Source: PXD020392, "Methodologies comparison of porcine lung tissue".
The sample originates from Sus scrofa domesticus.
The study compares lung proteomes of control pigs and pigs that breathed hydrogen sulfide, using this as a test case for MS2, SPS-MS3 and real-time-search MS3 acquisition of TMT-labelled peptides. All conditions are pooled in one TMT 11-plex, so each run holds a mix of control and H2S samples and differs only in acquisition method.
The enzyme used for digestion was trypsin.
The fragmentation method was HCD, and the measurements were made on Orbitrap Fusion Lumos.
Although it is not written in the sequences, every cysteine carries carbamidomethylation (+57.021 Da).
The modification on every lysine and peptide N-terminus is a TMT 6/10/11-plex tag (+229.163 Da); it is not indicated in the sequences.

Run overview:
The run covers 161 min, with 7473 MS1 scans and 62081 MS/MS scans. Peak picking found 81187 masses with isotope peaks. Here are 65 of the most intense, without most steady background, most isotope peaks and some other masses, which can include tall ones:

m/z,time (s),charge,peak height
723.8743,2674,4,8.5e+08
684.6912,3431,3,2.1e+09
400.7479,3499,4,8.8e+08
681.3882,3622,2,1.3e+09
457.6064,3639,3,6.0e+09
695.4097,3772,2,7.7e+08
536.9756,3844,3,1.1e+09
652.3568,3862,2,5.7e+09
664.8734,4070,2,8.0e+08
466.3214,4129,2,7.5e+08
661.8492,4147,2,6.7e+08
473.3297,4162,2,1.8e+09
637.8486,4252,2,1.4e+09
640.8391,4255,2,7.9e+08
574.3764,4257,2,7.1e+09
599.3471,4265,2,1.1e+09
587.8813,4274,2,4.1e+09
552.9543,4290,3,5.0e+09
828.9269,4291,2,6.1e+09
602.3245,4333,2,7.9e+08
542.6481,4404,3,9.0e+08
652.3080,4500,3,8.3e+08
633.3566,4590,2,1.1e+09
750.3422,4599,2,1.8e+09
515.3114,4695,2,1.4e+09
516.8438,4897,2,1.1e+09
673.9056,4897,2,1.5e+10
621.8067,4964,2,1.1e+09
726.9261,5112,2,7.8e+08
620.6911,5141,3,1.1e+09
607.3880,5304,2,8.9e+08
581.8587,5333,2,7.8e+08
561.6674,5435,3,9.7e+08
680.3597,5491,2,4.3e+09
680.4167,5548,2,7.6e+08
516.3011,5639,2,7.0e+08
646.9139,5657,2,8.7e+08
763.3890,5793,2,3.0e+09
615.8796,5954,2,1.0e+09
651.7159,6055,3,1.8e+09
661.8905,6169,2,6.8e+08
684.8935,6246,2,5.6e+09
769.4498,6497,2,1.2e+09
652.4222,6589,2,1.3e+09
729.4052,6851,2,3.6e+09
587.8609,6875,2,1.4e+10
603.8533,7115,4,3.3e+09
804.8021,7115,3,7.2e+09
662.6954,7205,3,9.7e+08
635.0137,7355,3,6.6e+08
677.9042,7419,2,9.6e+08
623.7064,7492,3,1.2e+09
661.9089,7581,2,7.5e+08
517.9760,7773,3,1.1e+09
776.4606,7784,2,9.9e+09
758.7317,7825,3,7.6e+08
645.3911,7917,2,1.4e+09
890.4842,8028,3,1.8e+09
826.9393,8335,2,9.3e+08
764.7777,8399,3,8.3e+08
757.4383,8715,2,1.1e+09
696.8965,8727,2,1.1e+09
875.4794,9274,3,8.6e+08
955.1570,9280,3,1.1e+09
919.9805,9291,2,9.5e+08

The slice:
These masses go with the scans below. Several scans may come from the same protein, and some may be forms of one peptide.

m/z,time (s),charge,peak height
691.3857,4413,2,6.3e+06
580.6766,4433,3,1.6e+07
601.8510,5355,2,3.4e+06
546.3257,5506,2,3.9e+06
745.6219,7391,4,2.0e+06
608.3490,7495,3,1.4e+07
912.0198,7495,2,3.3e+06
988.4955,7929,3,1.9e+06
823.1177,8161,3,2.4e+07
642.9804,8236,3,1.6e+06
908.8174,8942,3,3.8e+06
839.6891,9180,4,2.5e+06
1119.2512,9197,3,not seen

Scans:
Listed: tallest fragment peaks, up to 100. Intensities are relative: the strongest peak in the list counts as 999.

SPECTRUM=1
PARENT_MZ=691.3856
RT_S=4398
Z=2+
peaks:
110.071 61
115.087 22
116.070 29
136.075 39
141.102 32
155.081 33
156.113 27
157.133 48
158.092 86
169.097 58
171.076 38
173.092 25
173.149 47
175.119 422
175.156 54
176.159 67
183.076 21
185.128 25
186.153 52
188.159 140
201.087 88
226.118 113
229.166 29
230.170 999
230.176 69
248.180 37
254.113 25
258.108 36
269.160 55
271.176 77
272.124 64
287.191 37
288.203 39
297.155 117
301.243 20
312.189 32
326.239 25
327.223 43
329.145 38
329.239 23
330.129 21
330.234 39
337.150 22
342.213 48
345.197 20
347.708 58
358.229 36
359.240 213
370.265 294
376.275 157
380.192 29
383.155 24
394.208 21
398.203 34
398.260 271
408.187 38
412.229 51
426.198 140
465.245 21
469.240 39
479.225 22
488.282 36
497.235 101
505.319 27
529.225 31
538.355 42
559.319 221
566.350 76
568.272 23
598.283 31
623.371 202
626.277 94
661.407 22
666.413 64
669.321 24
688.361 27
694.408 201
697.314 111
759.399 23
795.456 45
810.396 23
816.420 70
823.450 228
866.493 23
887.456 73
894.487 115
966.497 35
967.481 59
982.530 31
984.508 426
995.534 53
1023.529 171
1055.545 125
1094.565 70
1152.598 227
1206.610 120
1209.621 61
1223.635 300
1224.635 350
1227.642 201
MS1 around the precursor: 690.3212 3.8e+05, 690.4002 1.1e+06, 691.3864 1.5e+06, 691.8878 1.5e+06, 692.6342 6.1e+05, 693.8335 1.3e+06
Labelled peaks:
| m/z | ion |
|---|---|
| 141.102 | AP-CO internal |
| 157.133 | AL-CO internal |
| 158.092 | y1-NH3 |
| 169.097 | AP internal |
| 173.092 | AE-CO internal |
| 175.119 | y1 |
| 183.076 | AE-H2O internal |
| 185.128 | AL internal |
| 201.087 | AE internal |
| 226.118 | PAG internal |
| 230.170 | tag ion |
| 254.113 | AEA-H2O internal |
| 258.108 | GAE internal |
| 271.176 | y2-NH3 |
| 272.124 | AEA internal |
| 288.203 | y2 |
| 297.155 | APAG internal |
| 327.223 | b1 |
| 329.145 | AGAE internal |
| 330.129 | EAE internal |
| 342.213 | y3-NH3 |
| 359.240 | y3 |
| 370.265 | a2 |
| 398.260 | b2 |
| 426.198 | PAGAE internal |
| 488.282 | y4 |
| 497.235 | PAGAEA internal |
| 538.355 | a4 |
| 559.319 | y5 |
| 566.350 | b4 |
| 623.371 | b5 |
| 666.413 | a6 |
| 688.361 | y6 |
| 694.408 | b6 |
| 759.399 | y7 |
| 795.456 | a7 |
| 816.420 | y8 |
| 823.450 | b7 |
| 866.493 | a8 |
| 887.456 | y9 |
| 894.487 | b8 |
| 966.497 | y10-H2O |
| 967.481 | y10-NH3 |
| 984.508 | y10 |
| 995.534 | a9 |
| 1023.529 | b9 |
| 1055.545 | y11 |
| 1094.565 | b10 |
Sequence: PAPAGAEAEALR
Chance of being right: 0.99

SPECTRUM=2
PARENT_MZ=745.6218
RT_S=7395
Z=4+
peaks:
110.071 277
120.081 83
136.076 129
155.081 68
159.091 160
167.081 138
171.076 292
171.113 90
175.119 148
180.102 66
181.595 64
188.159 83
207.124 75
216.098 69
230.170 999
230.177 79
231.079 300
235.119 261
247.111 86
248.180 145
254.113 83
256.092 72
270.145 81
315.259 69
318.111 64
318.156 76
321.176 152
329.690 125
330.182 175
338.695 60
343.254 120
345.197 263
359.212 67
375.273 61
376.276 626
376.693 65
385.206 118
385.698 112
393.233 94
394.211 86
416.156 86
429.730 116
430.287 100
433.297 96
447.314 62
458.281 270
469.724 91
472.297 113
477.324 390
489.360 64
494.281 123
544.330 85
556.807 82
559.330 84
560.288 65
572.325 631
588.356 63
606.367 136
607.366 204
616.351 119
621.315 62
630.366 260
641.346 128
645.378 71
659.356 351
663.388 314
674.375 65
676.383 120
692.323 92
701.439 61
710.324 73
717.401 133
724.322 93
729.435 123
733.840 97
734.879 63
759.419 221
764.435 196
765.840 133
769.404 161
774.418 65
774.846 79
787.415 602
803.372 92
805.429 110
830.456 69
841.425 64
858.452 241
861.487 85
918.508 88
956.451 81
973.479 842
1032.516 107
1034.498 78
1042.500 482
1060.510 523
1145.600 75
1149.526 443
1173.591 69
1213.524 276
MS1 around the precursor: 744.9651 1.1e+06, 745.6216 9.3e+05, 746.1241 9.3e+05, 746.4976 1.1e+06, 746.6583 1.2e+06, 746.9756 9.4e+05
Labelled peaks:
| m/z | ion |
|---|---|
| 110.071 | immonium H |
| 136.076 | immonium Y |
| 159.091 | immonium W |
| 230.170 | tag ion |
| 376.276 | y1 |
| 393.233 | b1 |
| 477.324 | y2 |
| 494.281 | b2 |
| 588.356 | y3-H2O |
| 606.367 | y3 |
| 607.366 | b3 |
| 621.315 | PHTWV internal |
| 645.378 | y4-H2O |
| 663.388 | y4 |
| 724.322 | b10^2 |
| 764.435 | y5 |
| 765.840 | b11-H2O^2 |
| 774.846 | b11^2 |
| 805.429 | b5-CH4SO |
| 861.487 | y6 |
| 918.508 | y7 |
| 1034.498 | b7-CH4SO |
| 1149.526 | b8-CH4SO |
| 1213.524 | b8 |
Sequence: YTLM[Oxidation]DNDDPHTWVVQGPTGETK as its M+1 isotope
Chance of being right: 0.98

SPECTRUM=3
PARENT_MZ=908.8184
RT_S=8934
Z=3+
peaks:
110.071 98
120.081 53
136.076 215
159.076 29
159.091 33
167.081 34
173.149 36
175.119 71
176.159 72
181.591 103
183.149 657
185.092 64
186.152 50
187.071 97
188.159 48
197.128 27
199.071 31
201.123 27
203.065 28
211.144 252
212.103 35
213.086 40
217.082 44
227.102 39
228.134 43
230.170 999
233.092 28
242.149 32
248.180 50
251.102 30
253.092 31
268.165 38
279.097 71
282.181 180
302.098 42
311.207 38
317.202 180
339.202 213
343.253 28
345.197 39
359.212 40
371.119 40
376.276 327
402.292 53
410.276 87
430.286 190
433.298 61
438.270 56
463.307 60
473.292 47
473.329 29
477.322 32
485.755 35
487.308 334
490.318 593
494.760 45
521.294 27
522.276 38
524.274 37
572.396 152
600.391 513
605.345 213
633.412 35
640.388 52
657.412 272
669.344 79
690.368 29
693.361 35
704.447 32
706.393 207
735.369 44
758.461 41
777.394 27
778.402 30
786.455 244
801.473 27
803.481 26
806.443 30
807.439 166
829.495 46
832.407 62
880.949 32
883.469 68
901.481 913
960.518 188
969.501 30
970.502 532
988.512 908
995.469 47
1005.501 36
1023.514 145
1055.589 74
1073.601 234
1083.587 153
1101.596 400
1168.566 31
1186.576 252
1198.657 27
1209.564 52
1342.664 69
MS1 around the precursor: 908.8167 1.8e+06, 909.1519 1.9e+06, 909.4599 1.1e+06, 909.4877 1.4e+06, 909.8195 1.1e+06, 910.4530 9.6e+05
Labelled peaks:
| m/z | ion |
|---|---|
| 136.076 | immonium Y |
| 159.076 | GE-CO internal |
| 183.149 | IP-CO internal |
| 187.071 | GE internal |
| 199.071 | DT-H2O internal |
| 201.123 | SI internal |
| 203.065 | DS internal |
| 211.144 | IP internal |
| 217.082 | DT internal |
| 228.134 | GLG internal |
| 230.170 | tag ion |
| 242.149 | IAG internal |
| 251.102 | YD-CO internal |
| 279.097 | YD internal |
| 282.181 | PIA internal |
| 302.098 | GED internal |
| 317.202 | b1 |
| 339.202 | PIAG internal |
| 376.276 | y1 |
| 402.292 | a2 |
| 430.286 | b2 |
| 438.270 | PIAGV internal |
| 473.292 | y2-NH3 |
| 487.308 | b3 |
| 490.318 | y2 |
| 572.396 | a4 |
| 600.391 | b4 |
| 605.345 | y3 |
| 657.412 | b5 |
| 706.393 | y4 |
| 758.461 | a6 |
| 786.455 | b6 |
| 807.439 | y5 |
| 883.469 | b7-H2O |
| 901.481 | b7 |
| 960.518 | a8 |
| 970.502 | b8-H2O |
| 988.512 | b8 |
| 1005.501 | y7-H2O |
| 1023.514 | y7 |
| 1073.601 | a9 |
| 1083.587 | b9-H2O |
| 1101.596 | b9 |
| 1168.566 | y8-H2O |
| 1186.576 | y8 |
| 1198.657 | b10 |
| 1342.664 | y10 |
Sequence: SLGLGEDSIPIAGVYDTTTDNK
Chance of being right: 0.99

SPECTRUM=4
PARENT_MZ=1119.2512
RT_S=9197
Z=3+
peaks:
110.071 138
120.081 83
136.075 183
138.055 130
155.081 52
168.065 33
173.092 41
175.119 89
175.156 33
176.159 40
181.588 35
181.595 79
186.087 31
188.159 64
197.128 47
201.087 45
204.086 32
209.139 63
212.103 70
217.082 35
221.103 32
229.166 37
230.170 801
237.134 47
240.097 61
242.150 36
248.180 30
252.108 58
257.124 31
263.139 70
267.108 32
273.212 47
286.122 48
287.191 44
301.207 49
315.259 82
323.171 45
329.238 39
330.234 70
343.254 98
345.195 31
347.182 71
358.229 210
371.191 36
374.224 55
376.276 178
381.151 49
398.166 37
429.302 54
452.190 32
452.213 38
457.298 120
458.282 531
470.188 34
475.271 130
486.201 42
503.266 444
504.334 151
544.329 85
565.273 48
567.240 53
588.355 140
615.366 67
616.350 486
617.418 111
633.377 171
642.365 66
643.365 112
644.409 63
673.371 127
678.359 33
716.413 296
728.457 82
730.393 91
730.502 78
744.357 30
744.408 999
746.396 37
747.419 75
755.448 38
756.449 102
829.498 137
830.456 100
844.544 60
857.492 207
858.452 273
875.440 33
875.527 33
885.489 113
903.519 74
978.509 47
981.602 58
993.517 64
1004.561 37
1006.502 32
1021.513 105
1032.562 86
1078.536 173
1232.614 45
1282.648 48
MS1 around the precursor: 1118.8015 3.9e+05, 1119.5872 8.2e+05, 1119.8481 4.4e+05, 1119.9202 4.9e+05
Labelled peaks:
| m/z | ion |
|---|---|
| 110.071 | immonium H |
| 136.075 | immonium Y |
| 212.103 | GPG internal |
| 230.170 | tag ion |
| 286.122 | PGM internal |
| 330.234 | a1 |
| 358.229 | b1 |
| 371.191 | LEQ internal |
| 376.276 | y1 |
| 381.151 | EHN internal |
| 429.302 | a2 |
| 452.190 | AEHN internal |
| 457.298 | b2 |
| 486.201 | PGMAE internal |
| 504.334 | y2 |
| 544.329 | b3 |
| 617.418 | y3 |
| 673.371 | b4 |
| 730.393 | b5 |
| 730.502 | y4 |
| 830.456 | a6 |
| 844.544 | y5 |
| 858.452 | b6 |
| 981.602 | y6 |
| 993.517 | a7 |
| 1021.513 | b7 |
| 1078.536 | b8 |
| 1232.614 | b10 |
Sequence: QVSEGQYGPGMAELEQQIAEHNILQK
Chance of being right: 0.99

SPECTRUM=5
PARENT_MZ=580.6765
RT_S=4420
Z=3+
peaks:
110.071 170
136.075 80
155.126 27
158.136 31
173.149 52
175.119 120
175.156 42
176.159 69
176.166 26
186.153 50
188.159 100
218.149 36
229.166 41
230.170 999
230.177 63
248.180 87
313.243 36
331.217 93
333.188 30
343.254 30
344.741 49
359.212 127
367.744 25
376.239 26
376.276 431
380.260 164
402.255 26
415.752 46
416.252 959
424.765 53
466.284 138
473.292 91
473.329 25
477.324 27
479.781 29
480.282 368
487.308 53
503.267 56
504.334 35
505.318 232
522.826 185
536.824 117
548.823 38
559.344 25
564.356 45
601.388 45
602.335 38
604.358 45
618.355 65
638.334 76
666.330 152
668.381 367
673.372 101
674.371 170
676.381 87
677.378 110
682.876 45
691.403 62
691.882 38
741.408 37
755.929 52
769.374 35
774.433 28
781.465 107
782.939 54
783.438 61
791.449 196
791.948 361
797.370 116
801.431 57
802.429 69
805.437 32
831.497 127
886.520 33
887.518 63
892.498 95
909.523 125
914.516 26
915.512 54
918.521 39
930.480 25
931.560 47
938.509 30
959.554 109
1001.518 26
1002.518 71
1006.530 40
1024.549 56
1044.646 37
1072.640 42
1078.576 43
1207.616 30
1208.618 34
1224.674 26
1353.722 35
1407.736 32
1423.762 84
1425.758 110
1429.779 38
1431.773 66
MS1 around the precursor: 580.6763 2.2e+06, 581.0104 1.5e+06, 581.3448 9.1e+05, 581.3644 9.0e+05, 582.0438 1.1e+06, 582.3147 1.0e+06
Labelled peaks:
| m/z | ion |
|---|---|
| 136.075 | immonium Y |
| 230.170 | tag ion |
| 331.217 | a1 |
| 359.212 | b1 |
| 376.276 | y1 |
| 416.252 | b3^2 |
| 480.282 | b4^2 |
| 487.308 | y2-H2O |
| 505.318 | y2 |
| 536.824 | b5^2 |
| 618.355 | b6^2 |
| 668.381 | y3 |
| 682.876 | b7^2 |
| 691.403 | y7^2 |
| 781.465 | y4 |
| 831.497 | b3 |
| 892.498 | y5-NH3 |
| 909.523 | y5 |
| 931.560 | a4 |
| 959.554 | b4 |
| 1024.549 | y6 |
| 1044.646 | a5 |
| 1072.640 | b5 |
Sequence: EKDQIYEK
Chance of being right: 0.99

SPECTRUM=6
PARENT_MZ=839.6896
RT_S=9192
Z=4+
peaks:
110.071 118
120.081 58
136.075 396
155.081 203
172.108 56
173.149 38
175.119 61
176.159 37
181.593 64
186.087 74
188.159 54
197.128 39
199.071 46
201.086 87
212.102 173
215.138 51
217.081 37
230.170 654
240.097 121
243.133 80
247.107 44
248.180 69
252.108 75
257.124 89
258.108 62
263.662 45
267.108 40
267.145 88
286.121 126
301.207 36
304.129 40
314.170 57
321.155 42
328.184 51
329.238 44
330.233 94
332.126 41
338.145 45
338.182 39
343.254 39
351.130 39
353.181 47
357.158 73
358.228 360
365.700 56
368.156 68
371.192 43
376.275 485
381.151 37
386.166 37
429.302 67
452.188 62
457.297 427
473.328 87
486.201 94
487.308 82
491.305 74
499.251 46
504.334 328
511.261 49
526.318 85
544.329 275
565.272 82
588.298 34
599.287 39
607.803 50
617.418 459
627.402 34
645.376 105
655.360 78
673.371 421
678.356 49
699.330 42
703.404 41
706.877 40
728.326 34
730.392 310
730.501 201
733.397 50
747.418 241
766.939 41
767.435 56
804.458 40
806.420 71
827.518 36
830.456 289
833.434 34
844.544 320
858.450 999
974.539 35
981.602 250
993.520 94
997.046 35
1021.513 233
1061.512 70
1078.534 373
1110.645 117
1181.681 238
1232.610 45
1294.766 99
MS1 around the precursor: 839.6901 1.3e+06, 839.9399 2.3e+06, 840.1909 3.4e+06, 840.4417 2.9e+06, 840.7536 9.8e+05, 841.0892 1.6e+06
The same neutral mass as scan 4, in a different charge state and at about the same time. Shared peaks include that scan's b8, b10, y1, y2, y3, y4, y5 and y6.
Labelled peaks:
| m/z | ion |
|---|---|
| 110.071 | immonium H |
| 136.075 | immonium Y |
| 155.081 | GP internal |
| 186.087 | GQ internal |
| 199.071 | SE-H2O internal |
| 201.086 | AE internal |
| 212.102 | GPG internal |
| 215.138 | EL-CO internal |
| 217.081 | SE internal |
| 230.170 | tag ion |
| 240.097 | EQ-H2O internal |
| 243.133 | EL internal |
| 252.108 | HN internal |
| 257.124 | QQ internal |
| 258.108 | EQ internal |
| 267.108 | EH internal |
| 286.121 | PGM internal |
| 314.170 | AEL internal |
| 330.233 | a1 |
| 332.126 | MAE internal |
| 338.145 | AEH internal |
| 353.181 | LEQ-H2O internal |
| 357.158 | PGMA internal |
| 358.228 | b1 |
| 368.156 | EQQ-H2O internal |
| 371.192 | LEQ internal |
| 376.275 | y1 |
| 381.151 | EHN internal |
| 386.166 | EQQ internal |
| 429.302 | a2 |
| 452.188 | AEHN internal |
| 457.297 | b2 |
| 486.201 | PGMAE internal |
| 487.308 | y2-NH3 |
| 491.305 | y6^2 |
| 499.251 | LEQQ internal |
| 504.334 | y2 |
| 526.318 | b3-H2O |
| 544.329 | b3 |
| 599.287 | PGMAEL internal |
| 617.418 | y3 |
| 645.376 | a4 |
| 655.360 | b4-H2O |
| 673.371 | b4 |
| 703.404 | y10-NH3^2 |
| 730.392 | b5 |
| 730.501 | y4 |
| 766.939 | y11-H2O^2 |
| 767.435 | y11-NH3^2 |
| 827.518 | y5-NH3 |
| 830.456 | a6 |
| 833.434 | y20^3 |
| 844.544 | y5 |
| 858.450 | b6 |
| 981.602 | y6 |
| 993.520 | a7 |
| 997.046 | y15^2 |
| 1021.513 | b7 |
| 1061.512 | b8-NH3 |
| 1078.534 | b8 |
| 1110.645 | y7 |
| 1181.681 | y8 |
| 1232.610 | b10 |
| 1294.766 | y9 |
Sequence: QVSEGQYGPGMAELEQQIAEHNILQK
Chance of being right: 0.99

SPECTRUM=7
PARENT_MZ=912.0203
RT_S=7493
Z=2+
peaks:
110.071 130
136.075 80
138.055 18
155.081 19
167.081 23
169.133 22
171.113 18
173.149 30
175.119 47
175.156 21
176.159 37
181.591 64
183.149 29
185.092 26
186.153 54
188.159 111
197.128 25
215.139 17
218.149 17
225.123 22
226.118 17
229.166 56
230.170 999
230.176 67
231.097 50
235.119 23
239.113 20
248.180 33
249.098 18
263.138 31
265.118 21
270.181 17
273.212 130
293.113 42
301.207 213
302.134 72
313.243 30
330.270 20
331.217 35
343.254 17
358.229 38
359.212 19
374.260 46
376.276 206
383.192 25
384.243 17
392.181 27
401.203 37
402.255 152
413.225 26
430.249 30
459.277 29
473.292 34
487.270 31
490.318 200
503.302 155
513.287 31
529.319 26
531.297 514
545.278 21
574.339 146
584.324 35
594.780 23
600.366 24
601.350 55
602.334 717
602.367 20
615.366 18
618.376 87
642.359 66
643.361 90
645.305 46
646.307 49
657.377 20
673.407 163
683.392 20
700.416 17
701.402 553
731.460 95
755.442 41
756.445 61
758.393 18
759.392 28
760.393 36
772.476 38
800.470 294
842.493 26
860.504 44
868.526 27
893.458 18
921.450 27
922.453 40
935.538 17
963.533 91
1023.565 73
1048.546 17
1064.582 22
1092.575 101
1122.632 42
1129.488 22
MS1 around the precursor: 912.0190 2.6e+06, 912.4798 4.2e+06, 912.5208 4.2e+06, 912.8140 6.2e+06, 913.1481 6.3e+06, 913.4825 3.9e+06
Labelled peaks:
| m/z | ion |
|---|---|
| 136.075 | immonium Y |
| 171.113 | AV internal |
| 230.170 | tag ion |
| 231.097 | TE internal |
| 263.138 | VY internal |
| 265.118 | YE-CO internal |
| 270.181 | AVV internal |
| 273.212 | a1 |
| 293.113 | YE internal |
| 301.207 | b1 |
| 302.134 | TEA internal |
| 374.260 | a2 |
| 376.276 | y1 |
| 384.243 | b2-H2O |
| 392.181 | VYE internal |
| 401.203 | TEAV internal |
| 402.255 | b2 |
| 473.292 | y2-NH3 |
| 490.318 | y2 |
| 503.302 | a3 |
| 513.287 | b3-H2O |
| 531.297 | b3 |
| 574.339 | a4 |
| 584.324 | b4-H2O |
| 600.366 | y3-H2O |
| 601.350 | y3-NH3 |
| 602.334 | b4 |
| 618.376 | y3 |
| 673.407 | a5 |
| 683.392 | b5-H2O |
| 701.402 | b5 |
| 731.460 | y4 |
| 772.476 | a6 |
| 800.470 | b6 |
| 842.493 | y5-H2O |
| 860.504 | y5 |
| 935.538 | a7 |
| 963.533 | b7 |
| 1023.565 | y6 |
| 1064.582 | a8 |
| 1092.575 | b8 |
| 1122.632 | y7 |
Sequence: ATEAVVYELQNK
Chance of being right: 0.99

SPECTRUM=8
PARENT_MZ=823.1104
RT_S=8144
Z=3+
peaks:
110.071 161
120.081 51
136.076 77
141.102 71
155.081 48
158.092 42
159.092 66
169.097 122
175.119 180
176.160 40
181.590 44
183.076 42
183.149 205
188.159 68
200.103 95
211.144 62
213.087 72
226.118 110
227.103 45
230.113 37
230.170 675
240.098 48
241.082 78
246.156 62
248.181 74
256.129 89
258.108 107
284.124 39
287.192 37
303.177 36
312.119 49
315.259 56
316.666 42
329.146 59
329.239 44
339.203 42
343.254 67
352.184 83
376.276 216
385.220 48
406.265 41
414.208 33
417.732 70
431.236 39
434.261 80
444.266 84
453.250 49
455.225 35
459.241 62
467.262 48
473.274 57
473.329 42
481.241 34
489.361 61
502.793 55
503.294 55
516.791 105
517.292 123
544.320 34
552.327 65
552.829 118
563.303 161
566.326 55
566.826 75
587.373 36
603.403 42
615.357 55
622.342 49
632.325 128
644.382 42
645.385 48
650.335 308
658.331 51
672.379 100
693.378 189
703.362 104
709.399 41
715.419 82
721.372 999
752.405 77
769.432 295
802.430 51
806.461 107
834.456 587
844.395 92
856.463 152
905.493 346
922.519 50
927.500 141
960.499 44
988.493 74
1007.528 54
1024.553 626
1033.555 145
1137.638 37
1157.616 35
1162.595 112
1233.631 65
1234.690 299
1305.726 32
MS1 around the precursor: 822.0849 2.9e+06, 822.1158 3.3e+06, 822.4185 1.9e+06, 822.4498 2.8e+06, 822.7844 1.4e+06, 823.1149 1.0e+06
Labelled peaks:
| m/z | ion |
|---|---|
| 120.081 | immonium F |
| 141.102 | AP-CO internal |
| 155.081 | PG internal |
| 158.092 | y1-NH3 |
| 169.097 | AP internal |
| 175.119 | y1 |
| 183.149 | PI-CO internal |
| 200.103 | AQ internal |
| 211.144 | PI internal |
| 226.118 | PGA internal |
| 230.113 | QE-CO internal |
| 230.170 | tag ion |
| 240.098 | QE-H2O internal |
| 256.129 | PAS internal |
| 258.108 | QE internal |
| 287.192 | b1 |
| 303.177 | y2 |
| 329.146 | AQE internal |
| 339.203 | PGAL internal |
| 385.220 | y7^2 |
| 406.265 | a2 |
| 414.208 | y3-NH3 |
| 431.236 | y3 |
| 434.261 | b2 |
| 467.262 | PGALQ internal |
| 481.241 | PASPGA internal |
| 544.320 | y4 |
| 563.303 | b3 |
| 615.357 | y5 |
| 622.342 | a4 |
| 632.325 | b4-H2O |
| 650.335 | b4 |
| 672.379 | y6 |
| 693.378 | a5 |
| 703.362 | b5-H2O |
| 721.372 | b5 |
| 752.405 | y7-NH3 |
| 769.432 | y7 |
| 806.461 | a6 |
| 834.456 | b6 |
| 856.463 | y8 |
| 905.493 | b7 |
| 927.500 | y9 |
| 1007.528 | y10-NH3 |
| 1024.553 | y10 |
| 1033.555 | b8 |
| 1137.638 | y11 |
| 1162.595 | b9 |
| 1233.631 | b10 |
| 1234.690 | y12 |
| 1305.726 | y13 |
Sequence: GFESALAQEAPIPASPGALQQR
Chance of being right: 0.99

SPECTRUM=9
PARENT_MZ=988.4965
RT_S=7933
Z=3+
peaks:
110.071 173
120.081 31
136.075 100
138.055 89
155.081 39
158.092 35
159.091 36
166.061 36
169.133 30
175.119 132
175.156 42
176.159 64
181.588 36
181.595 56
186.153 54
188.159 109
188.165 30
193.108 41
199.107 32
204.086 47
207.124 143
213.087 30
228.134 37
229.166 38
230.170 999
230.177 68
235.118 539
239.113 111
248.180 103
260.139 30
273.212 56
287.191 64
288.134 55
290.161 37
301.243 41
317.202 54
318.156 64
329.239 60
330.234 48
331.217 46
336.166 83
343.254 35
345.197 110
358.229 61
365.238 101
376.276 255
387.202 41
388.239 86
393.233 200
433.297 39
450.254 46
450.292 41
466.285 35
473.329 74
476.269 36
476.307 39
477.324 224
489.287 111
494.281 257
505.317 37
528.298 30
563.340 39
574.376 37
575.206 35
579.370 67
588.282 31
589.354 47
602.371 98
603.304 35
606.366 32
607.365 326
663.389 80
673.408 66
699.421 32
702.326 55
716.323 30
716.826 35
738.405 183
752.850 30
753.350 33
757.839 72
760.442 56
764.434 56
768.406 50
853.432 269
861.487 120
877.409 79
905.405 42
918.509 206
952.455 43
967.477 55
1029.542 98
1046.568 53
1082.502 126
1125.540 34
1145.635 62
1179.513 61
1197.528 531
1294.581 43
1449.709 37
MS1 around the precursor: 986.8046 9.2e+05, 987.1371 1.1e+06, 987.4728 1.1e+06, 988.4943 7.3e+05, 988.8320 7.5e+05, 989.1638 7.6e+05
Labelled peaks:
| m/z | ion |
|---|---|
| 110.071 | immonium H |
| 136.075 | immonium Y |
| 155.081 | GP internal |
| 159.091 | immonium W |
| 199.107 | PT internal |
| 207.124 | PH-CO internal |
| 213.087 | DP internal |
| 228.134 | VQ internal |
| 230.170 | tag ion |
| 235.118 | PH internal |
| 239.113 | HT internal |
| 260.139 | TW-CO internal |
| 288.134 | TW internal |
| 318.156 | PHT-H2O internal |
| 336.166 | PHT internal |
| 365.238 | a1 |
| 376.276 | y1 |
| 387.202 | TWV internal |
| 393.233 | b1 |
| 466.285 | a2 |
| 476.269 | b2-H2O |
| 477.324 | y2 |
| 494.281 | b2 |
| 579.370 | a3 |
| 589.354 | b3-H2O |
| 606.366 | y3 |
| 607.365 | b3 |
| 663.389 | y4 |
| 716.323 | b10^2 |
| 716.826 | b10^2 isotope |
| 738.405 | b4 |
| 757.839 | b11-H2O^2 |
| 764.434 | y5 |
| 853.432 | b5 |
| 861.487 | y6 |
| 918.509 | y7 |
| 967.477 | b6 |
| 1029.542 | y8-NH3 |
| 1046.568 | y8 |
| 1082.502 | b7 |
| 1145.635 | y9 |
| 1179.513 | b8-H2O |
| 1197.528 | b8 |
| 1294.581 | b9 |
Sequence: YTLMDNDDPHTWVVQGPTGETK as its M+1 isotope
Chance of being right: 0.99

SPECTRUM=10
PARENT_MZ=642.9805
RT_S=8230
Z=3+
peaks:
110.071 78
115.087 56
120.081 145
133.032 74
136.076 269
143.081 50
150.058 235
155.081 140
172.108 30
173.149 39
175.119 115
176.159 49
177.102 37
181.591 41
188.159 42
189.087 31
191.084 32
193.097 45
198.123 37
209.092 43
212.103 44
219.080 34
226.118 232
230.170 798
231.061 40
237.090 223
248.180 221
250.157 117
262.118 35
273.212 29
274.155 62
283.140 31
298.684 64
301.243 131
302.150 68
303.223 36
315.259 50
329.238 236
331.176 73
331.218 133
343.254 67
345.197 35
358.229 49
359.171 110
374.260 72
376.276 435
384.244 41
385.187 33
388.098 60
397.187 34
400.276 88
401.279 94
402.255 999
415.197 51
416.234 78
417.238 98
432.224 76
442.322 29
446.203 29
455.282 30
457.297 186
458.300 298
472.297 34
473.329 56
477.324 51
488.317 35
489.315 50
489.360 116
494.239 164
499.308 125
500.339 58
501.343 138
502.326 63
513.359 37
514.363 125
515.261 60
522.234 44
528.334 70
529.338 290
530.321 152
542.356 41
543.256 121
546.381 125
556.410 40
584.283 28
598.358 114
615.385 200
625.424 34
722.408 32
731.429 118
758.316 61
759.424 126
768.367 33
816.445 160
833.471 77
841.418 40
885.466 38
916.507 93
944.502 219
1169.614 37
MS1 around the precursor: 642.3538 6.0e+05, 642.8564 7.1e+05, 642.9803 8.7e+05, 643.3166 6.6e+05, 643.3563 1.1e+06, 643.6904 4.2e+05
Labelled peaks: no assignments
Sequence: no reliable match

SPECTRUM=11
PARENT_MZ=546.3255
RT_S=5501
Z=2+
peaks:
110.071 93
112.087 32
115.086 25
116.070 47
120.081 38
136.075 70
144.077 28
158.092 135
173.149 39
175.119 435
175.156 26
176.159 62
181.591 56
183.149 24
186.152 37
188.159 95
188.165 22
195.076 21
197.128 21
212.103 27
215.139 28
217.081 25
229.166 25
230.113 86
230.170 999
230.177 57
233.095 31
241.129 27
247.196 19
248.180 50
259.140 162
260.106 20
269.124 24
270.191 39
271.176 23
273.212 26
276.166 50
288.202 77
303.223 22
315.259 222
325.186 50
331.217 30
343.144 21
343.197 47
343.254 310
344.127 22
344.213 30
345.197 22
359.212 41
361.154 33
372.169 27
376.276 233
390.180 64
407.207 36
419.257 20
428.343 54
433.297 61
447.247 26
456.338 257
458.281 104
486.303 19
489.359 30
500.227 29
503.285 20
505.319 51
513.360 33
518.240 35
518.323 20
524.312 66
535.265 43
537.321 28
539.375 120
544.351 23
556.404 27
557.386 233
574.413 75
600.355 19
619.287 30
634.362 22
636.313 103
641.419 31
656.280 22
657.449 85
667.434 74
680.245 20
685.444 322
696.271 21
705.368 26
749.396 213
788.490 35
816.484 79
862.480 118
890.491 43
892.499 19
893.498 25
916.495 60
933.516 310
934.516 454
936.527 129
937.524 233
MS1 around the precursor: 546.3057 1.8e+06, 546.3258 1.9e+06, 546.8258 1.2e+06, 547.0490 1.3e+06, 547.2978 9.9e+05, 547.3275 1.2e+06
Labelled peaks:
| m/z | ion |
|---|---|
| 112.087 | immonium R-NH3 |
| 158.092 | y1-NH3 |
| 175.119 | y1 |
| 230.170 | tag ion |
| 259.140 | y2-NH3 |
| 276.166 | y2 |
| 315.259 | a1 |
| 325.186 | LTQ-H2O internal |
| 343.144 | TQM-H2O internal |
| 343.197 | LTQ internal |
| 343.254 | b1 |
| 361.154 | TQM internal |
| 390.180 | y3-NH3 |
| 407.207 | y3 |
| 428.343 | a2 |
| 456.338 | b2 |
| 518.240 | y4-NH3 |
| 535.265 | y4 |
| 537.321 | precursor-H2O^2 |
| 539.375 | b3-H2O |
| 557.386 | b3 |
| 619.287 | y5-NH3 |
| 636.313 | y5 |
| 657.449 | a4 |
| 667.434 | b4-H2O |
| 685.444 | b4 |
| 749.396 | y6 |
| 788.490 | a5 |
| 816.484 | b5 |
Sequence: LLTQMTR
Chance of being right: 0.99

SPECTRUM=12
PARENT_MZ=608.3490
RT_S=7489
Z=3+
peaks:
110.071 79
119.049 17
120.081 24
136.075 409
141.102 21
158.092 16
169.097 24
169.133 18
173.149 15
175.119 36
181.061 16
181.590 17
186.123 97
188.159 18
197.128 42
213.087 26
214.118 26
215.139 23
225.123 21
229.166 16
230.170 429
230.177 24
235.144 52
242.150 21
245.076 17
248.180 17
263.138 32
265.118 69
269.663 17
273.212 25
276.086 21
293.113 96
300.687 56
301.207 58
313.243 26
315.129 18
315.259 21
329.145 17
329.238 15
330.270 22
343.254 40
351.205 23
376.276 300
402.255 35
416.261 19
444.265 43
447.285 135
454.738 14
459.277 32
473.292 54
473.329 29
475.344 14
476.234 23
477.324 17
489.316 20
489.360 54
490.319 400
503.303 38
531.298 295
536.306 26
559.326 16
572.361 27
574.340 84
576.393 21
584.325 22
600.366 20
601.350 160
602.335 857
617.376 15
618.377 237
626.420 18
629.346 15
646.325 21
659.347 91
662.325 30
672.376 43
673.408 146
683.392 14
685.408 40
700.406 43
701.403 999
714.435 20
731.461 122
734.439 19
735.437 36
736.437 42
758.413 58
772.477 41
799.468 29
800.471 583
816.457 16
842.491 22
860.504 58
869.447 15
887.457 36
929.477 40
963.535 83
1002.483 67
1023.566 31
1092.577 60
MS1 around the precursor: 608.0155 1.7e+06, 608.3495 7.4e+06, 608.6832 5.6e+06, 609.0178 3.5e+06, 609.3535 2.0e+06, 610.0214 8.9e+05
The same neutral mass as scan 7, in a different charge state and at about the same time. Recurring here: scan 7's b7, b8, y1, y2, y3, y4, y5 and y6.
Labelled peaks:
| m/z | ion |
|---|---|
| 136.075 | immonium Y |
| 230.170 | tag ion |
| 235.144 | VY-CO internal |
| 242.150 | LQ internal |
| 263.138 | VY internal |
| 265.118 | YE-CO internal |
| 273.212 | a1 |
| 293.113 | YE internal |
| 301.207 | b1 |
| 376.276 | y1 |
| 402.255 | b2 |
| 473.292 | y2-NH3 |
| 490.319 | y2 |
| 503.303 | a3 |
| 531.298 | b3 |
| 574.340 | a4 |
| 584.325 | b4-H2O |
| 600.366 | y3-H2O |
| 601.350 | y3-NH3 |
| 602.335 | b4 |
| 618.377 | y3 |
| 673.408 | a5 |
| 683.392 | b5-H2O |
| 701.403 | b5 |
| 714.435 | y4-NH3 |
| 731.461 | y4 |
| 772.477 | a6 |
| 800.471 | b6 |
| 842.491 | y5-H2O |
| 860.504 | y5 |
| 963.535 | b7 |
| 1023.566 | y6 |
| 1092.577 | b8 |
Sequence: ATEAVVYELQNK
Chance of being right: 0.99

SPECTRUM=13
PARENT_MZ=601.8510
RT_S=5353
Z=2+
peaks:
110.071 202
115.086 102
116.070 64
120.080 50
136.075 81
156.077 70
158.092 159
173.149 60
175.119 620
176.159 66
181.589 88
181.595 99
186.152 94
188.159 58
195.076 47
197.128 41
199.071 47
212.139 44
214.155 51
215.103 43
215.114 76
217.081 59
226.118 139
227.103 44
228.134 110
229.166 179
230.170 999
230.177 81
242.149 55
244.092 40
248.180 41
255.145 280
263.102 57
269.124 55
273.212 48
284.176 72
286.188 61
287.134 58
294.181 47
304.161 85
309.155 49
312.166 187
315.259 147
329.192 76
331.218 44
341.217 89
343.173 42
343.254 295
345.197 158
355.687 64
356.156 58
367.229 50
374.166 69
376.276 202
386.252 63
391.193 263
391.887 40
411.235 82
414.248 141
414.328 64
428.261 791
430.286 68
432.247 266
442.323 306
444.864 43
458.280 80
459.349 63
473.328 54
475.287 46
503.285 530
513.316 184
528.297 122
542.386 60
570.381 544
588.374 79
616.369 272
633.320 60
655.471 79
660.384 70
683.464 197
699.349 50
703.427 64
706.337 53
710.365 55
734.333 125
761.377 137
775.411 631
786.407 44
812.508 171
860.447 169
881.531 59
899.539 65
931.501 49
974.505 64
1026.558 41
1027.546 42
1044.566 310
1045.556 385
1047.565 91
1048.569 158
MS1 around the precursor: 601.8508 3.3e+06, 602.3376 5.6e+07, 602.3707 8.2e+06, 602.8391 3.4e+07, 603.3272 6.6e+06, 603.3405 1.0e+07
Labelled peaks:
| m/z | ion |
|---|---|
| 158.092 | y1-NH3 |
| 175.119 | y1 |
| 230.170 | tag ion |
| 287.134 | y2-NH3 |
| 304.161 | y2 |
| 315.259 | a1 |
| 341.217 | VQL internal |
| 343.254 | b1 |
| 374.166 | y3-NH3 |
| 391.193 | y3 |
| 414.328 | a2 |
| 442.323 | b2 |
| 542.386 | a3 |
| 570.381 | b3 |
| 633.320 | y5 |
| 655.471 | a4 |
| 683.464 | b4 |
| 761.377 | y6 |
| 812.508 | b5 |
| 860.447 | y7 |
| 881.531 | b6-H2O |
| 899.539 | b6 |
Sequence: LVQLESER
Chance of being right: 0.99

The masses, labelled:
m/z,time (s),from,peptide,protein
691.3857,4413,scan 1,PAPAGAEAEALR,EVPL
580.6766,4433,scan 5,EKDQIYEK,EVPL
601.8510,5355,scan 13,LVQLESER,EVPL
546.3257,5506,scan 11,LLTQMTR,EVPL
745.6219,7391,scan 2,YTLM[Oxidation]DNDDPHTWVVQGPTGETK as its M+1 isotope,EVPL
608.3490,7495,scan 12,ATEAVVYELQNK,EVPL
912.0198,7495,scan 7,ATEAVVYELQNK,EVPL
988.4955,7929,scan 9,YTLMDNDDPHTWVVQGPTGETK as its M+1 isotope,EVPL
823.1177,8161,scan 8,GFESALAQEAPIPASPGALQQR,a variant or close relative of EVPL
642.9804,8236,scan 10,no label,-
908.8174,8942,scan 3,SLGLGEDSIPIAGVYDTTTDNK,EVPL
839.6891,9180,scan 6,QVSEGQYGPGMAELEQQIAEHNILQK,EVPL
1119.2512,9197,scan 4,QVSEGQYGPGMAELEQQIAEHNILQK,EVPL

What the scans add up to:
- Scans 1, 2, 3, 4, 5, 6, 7, 8, 9, 11, 12 and 13: 9 peptides of Envoplakin (EVPL, A0A8D0S2A0) or of its close relatives.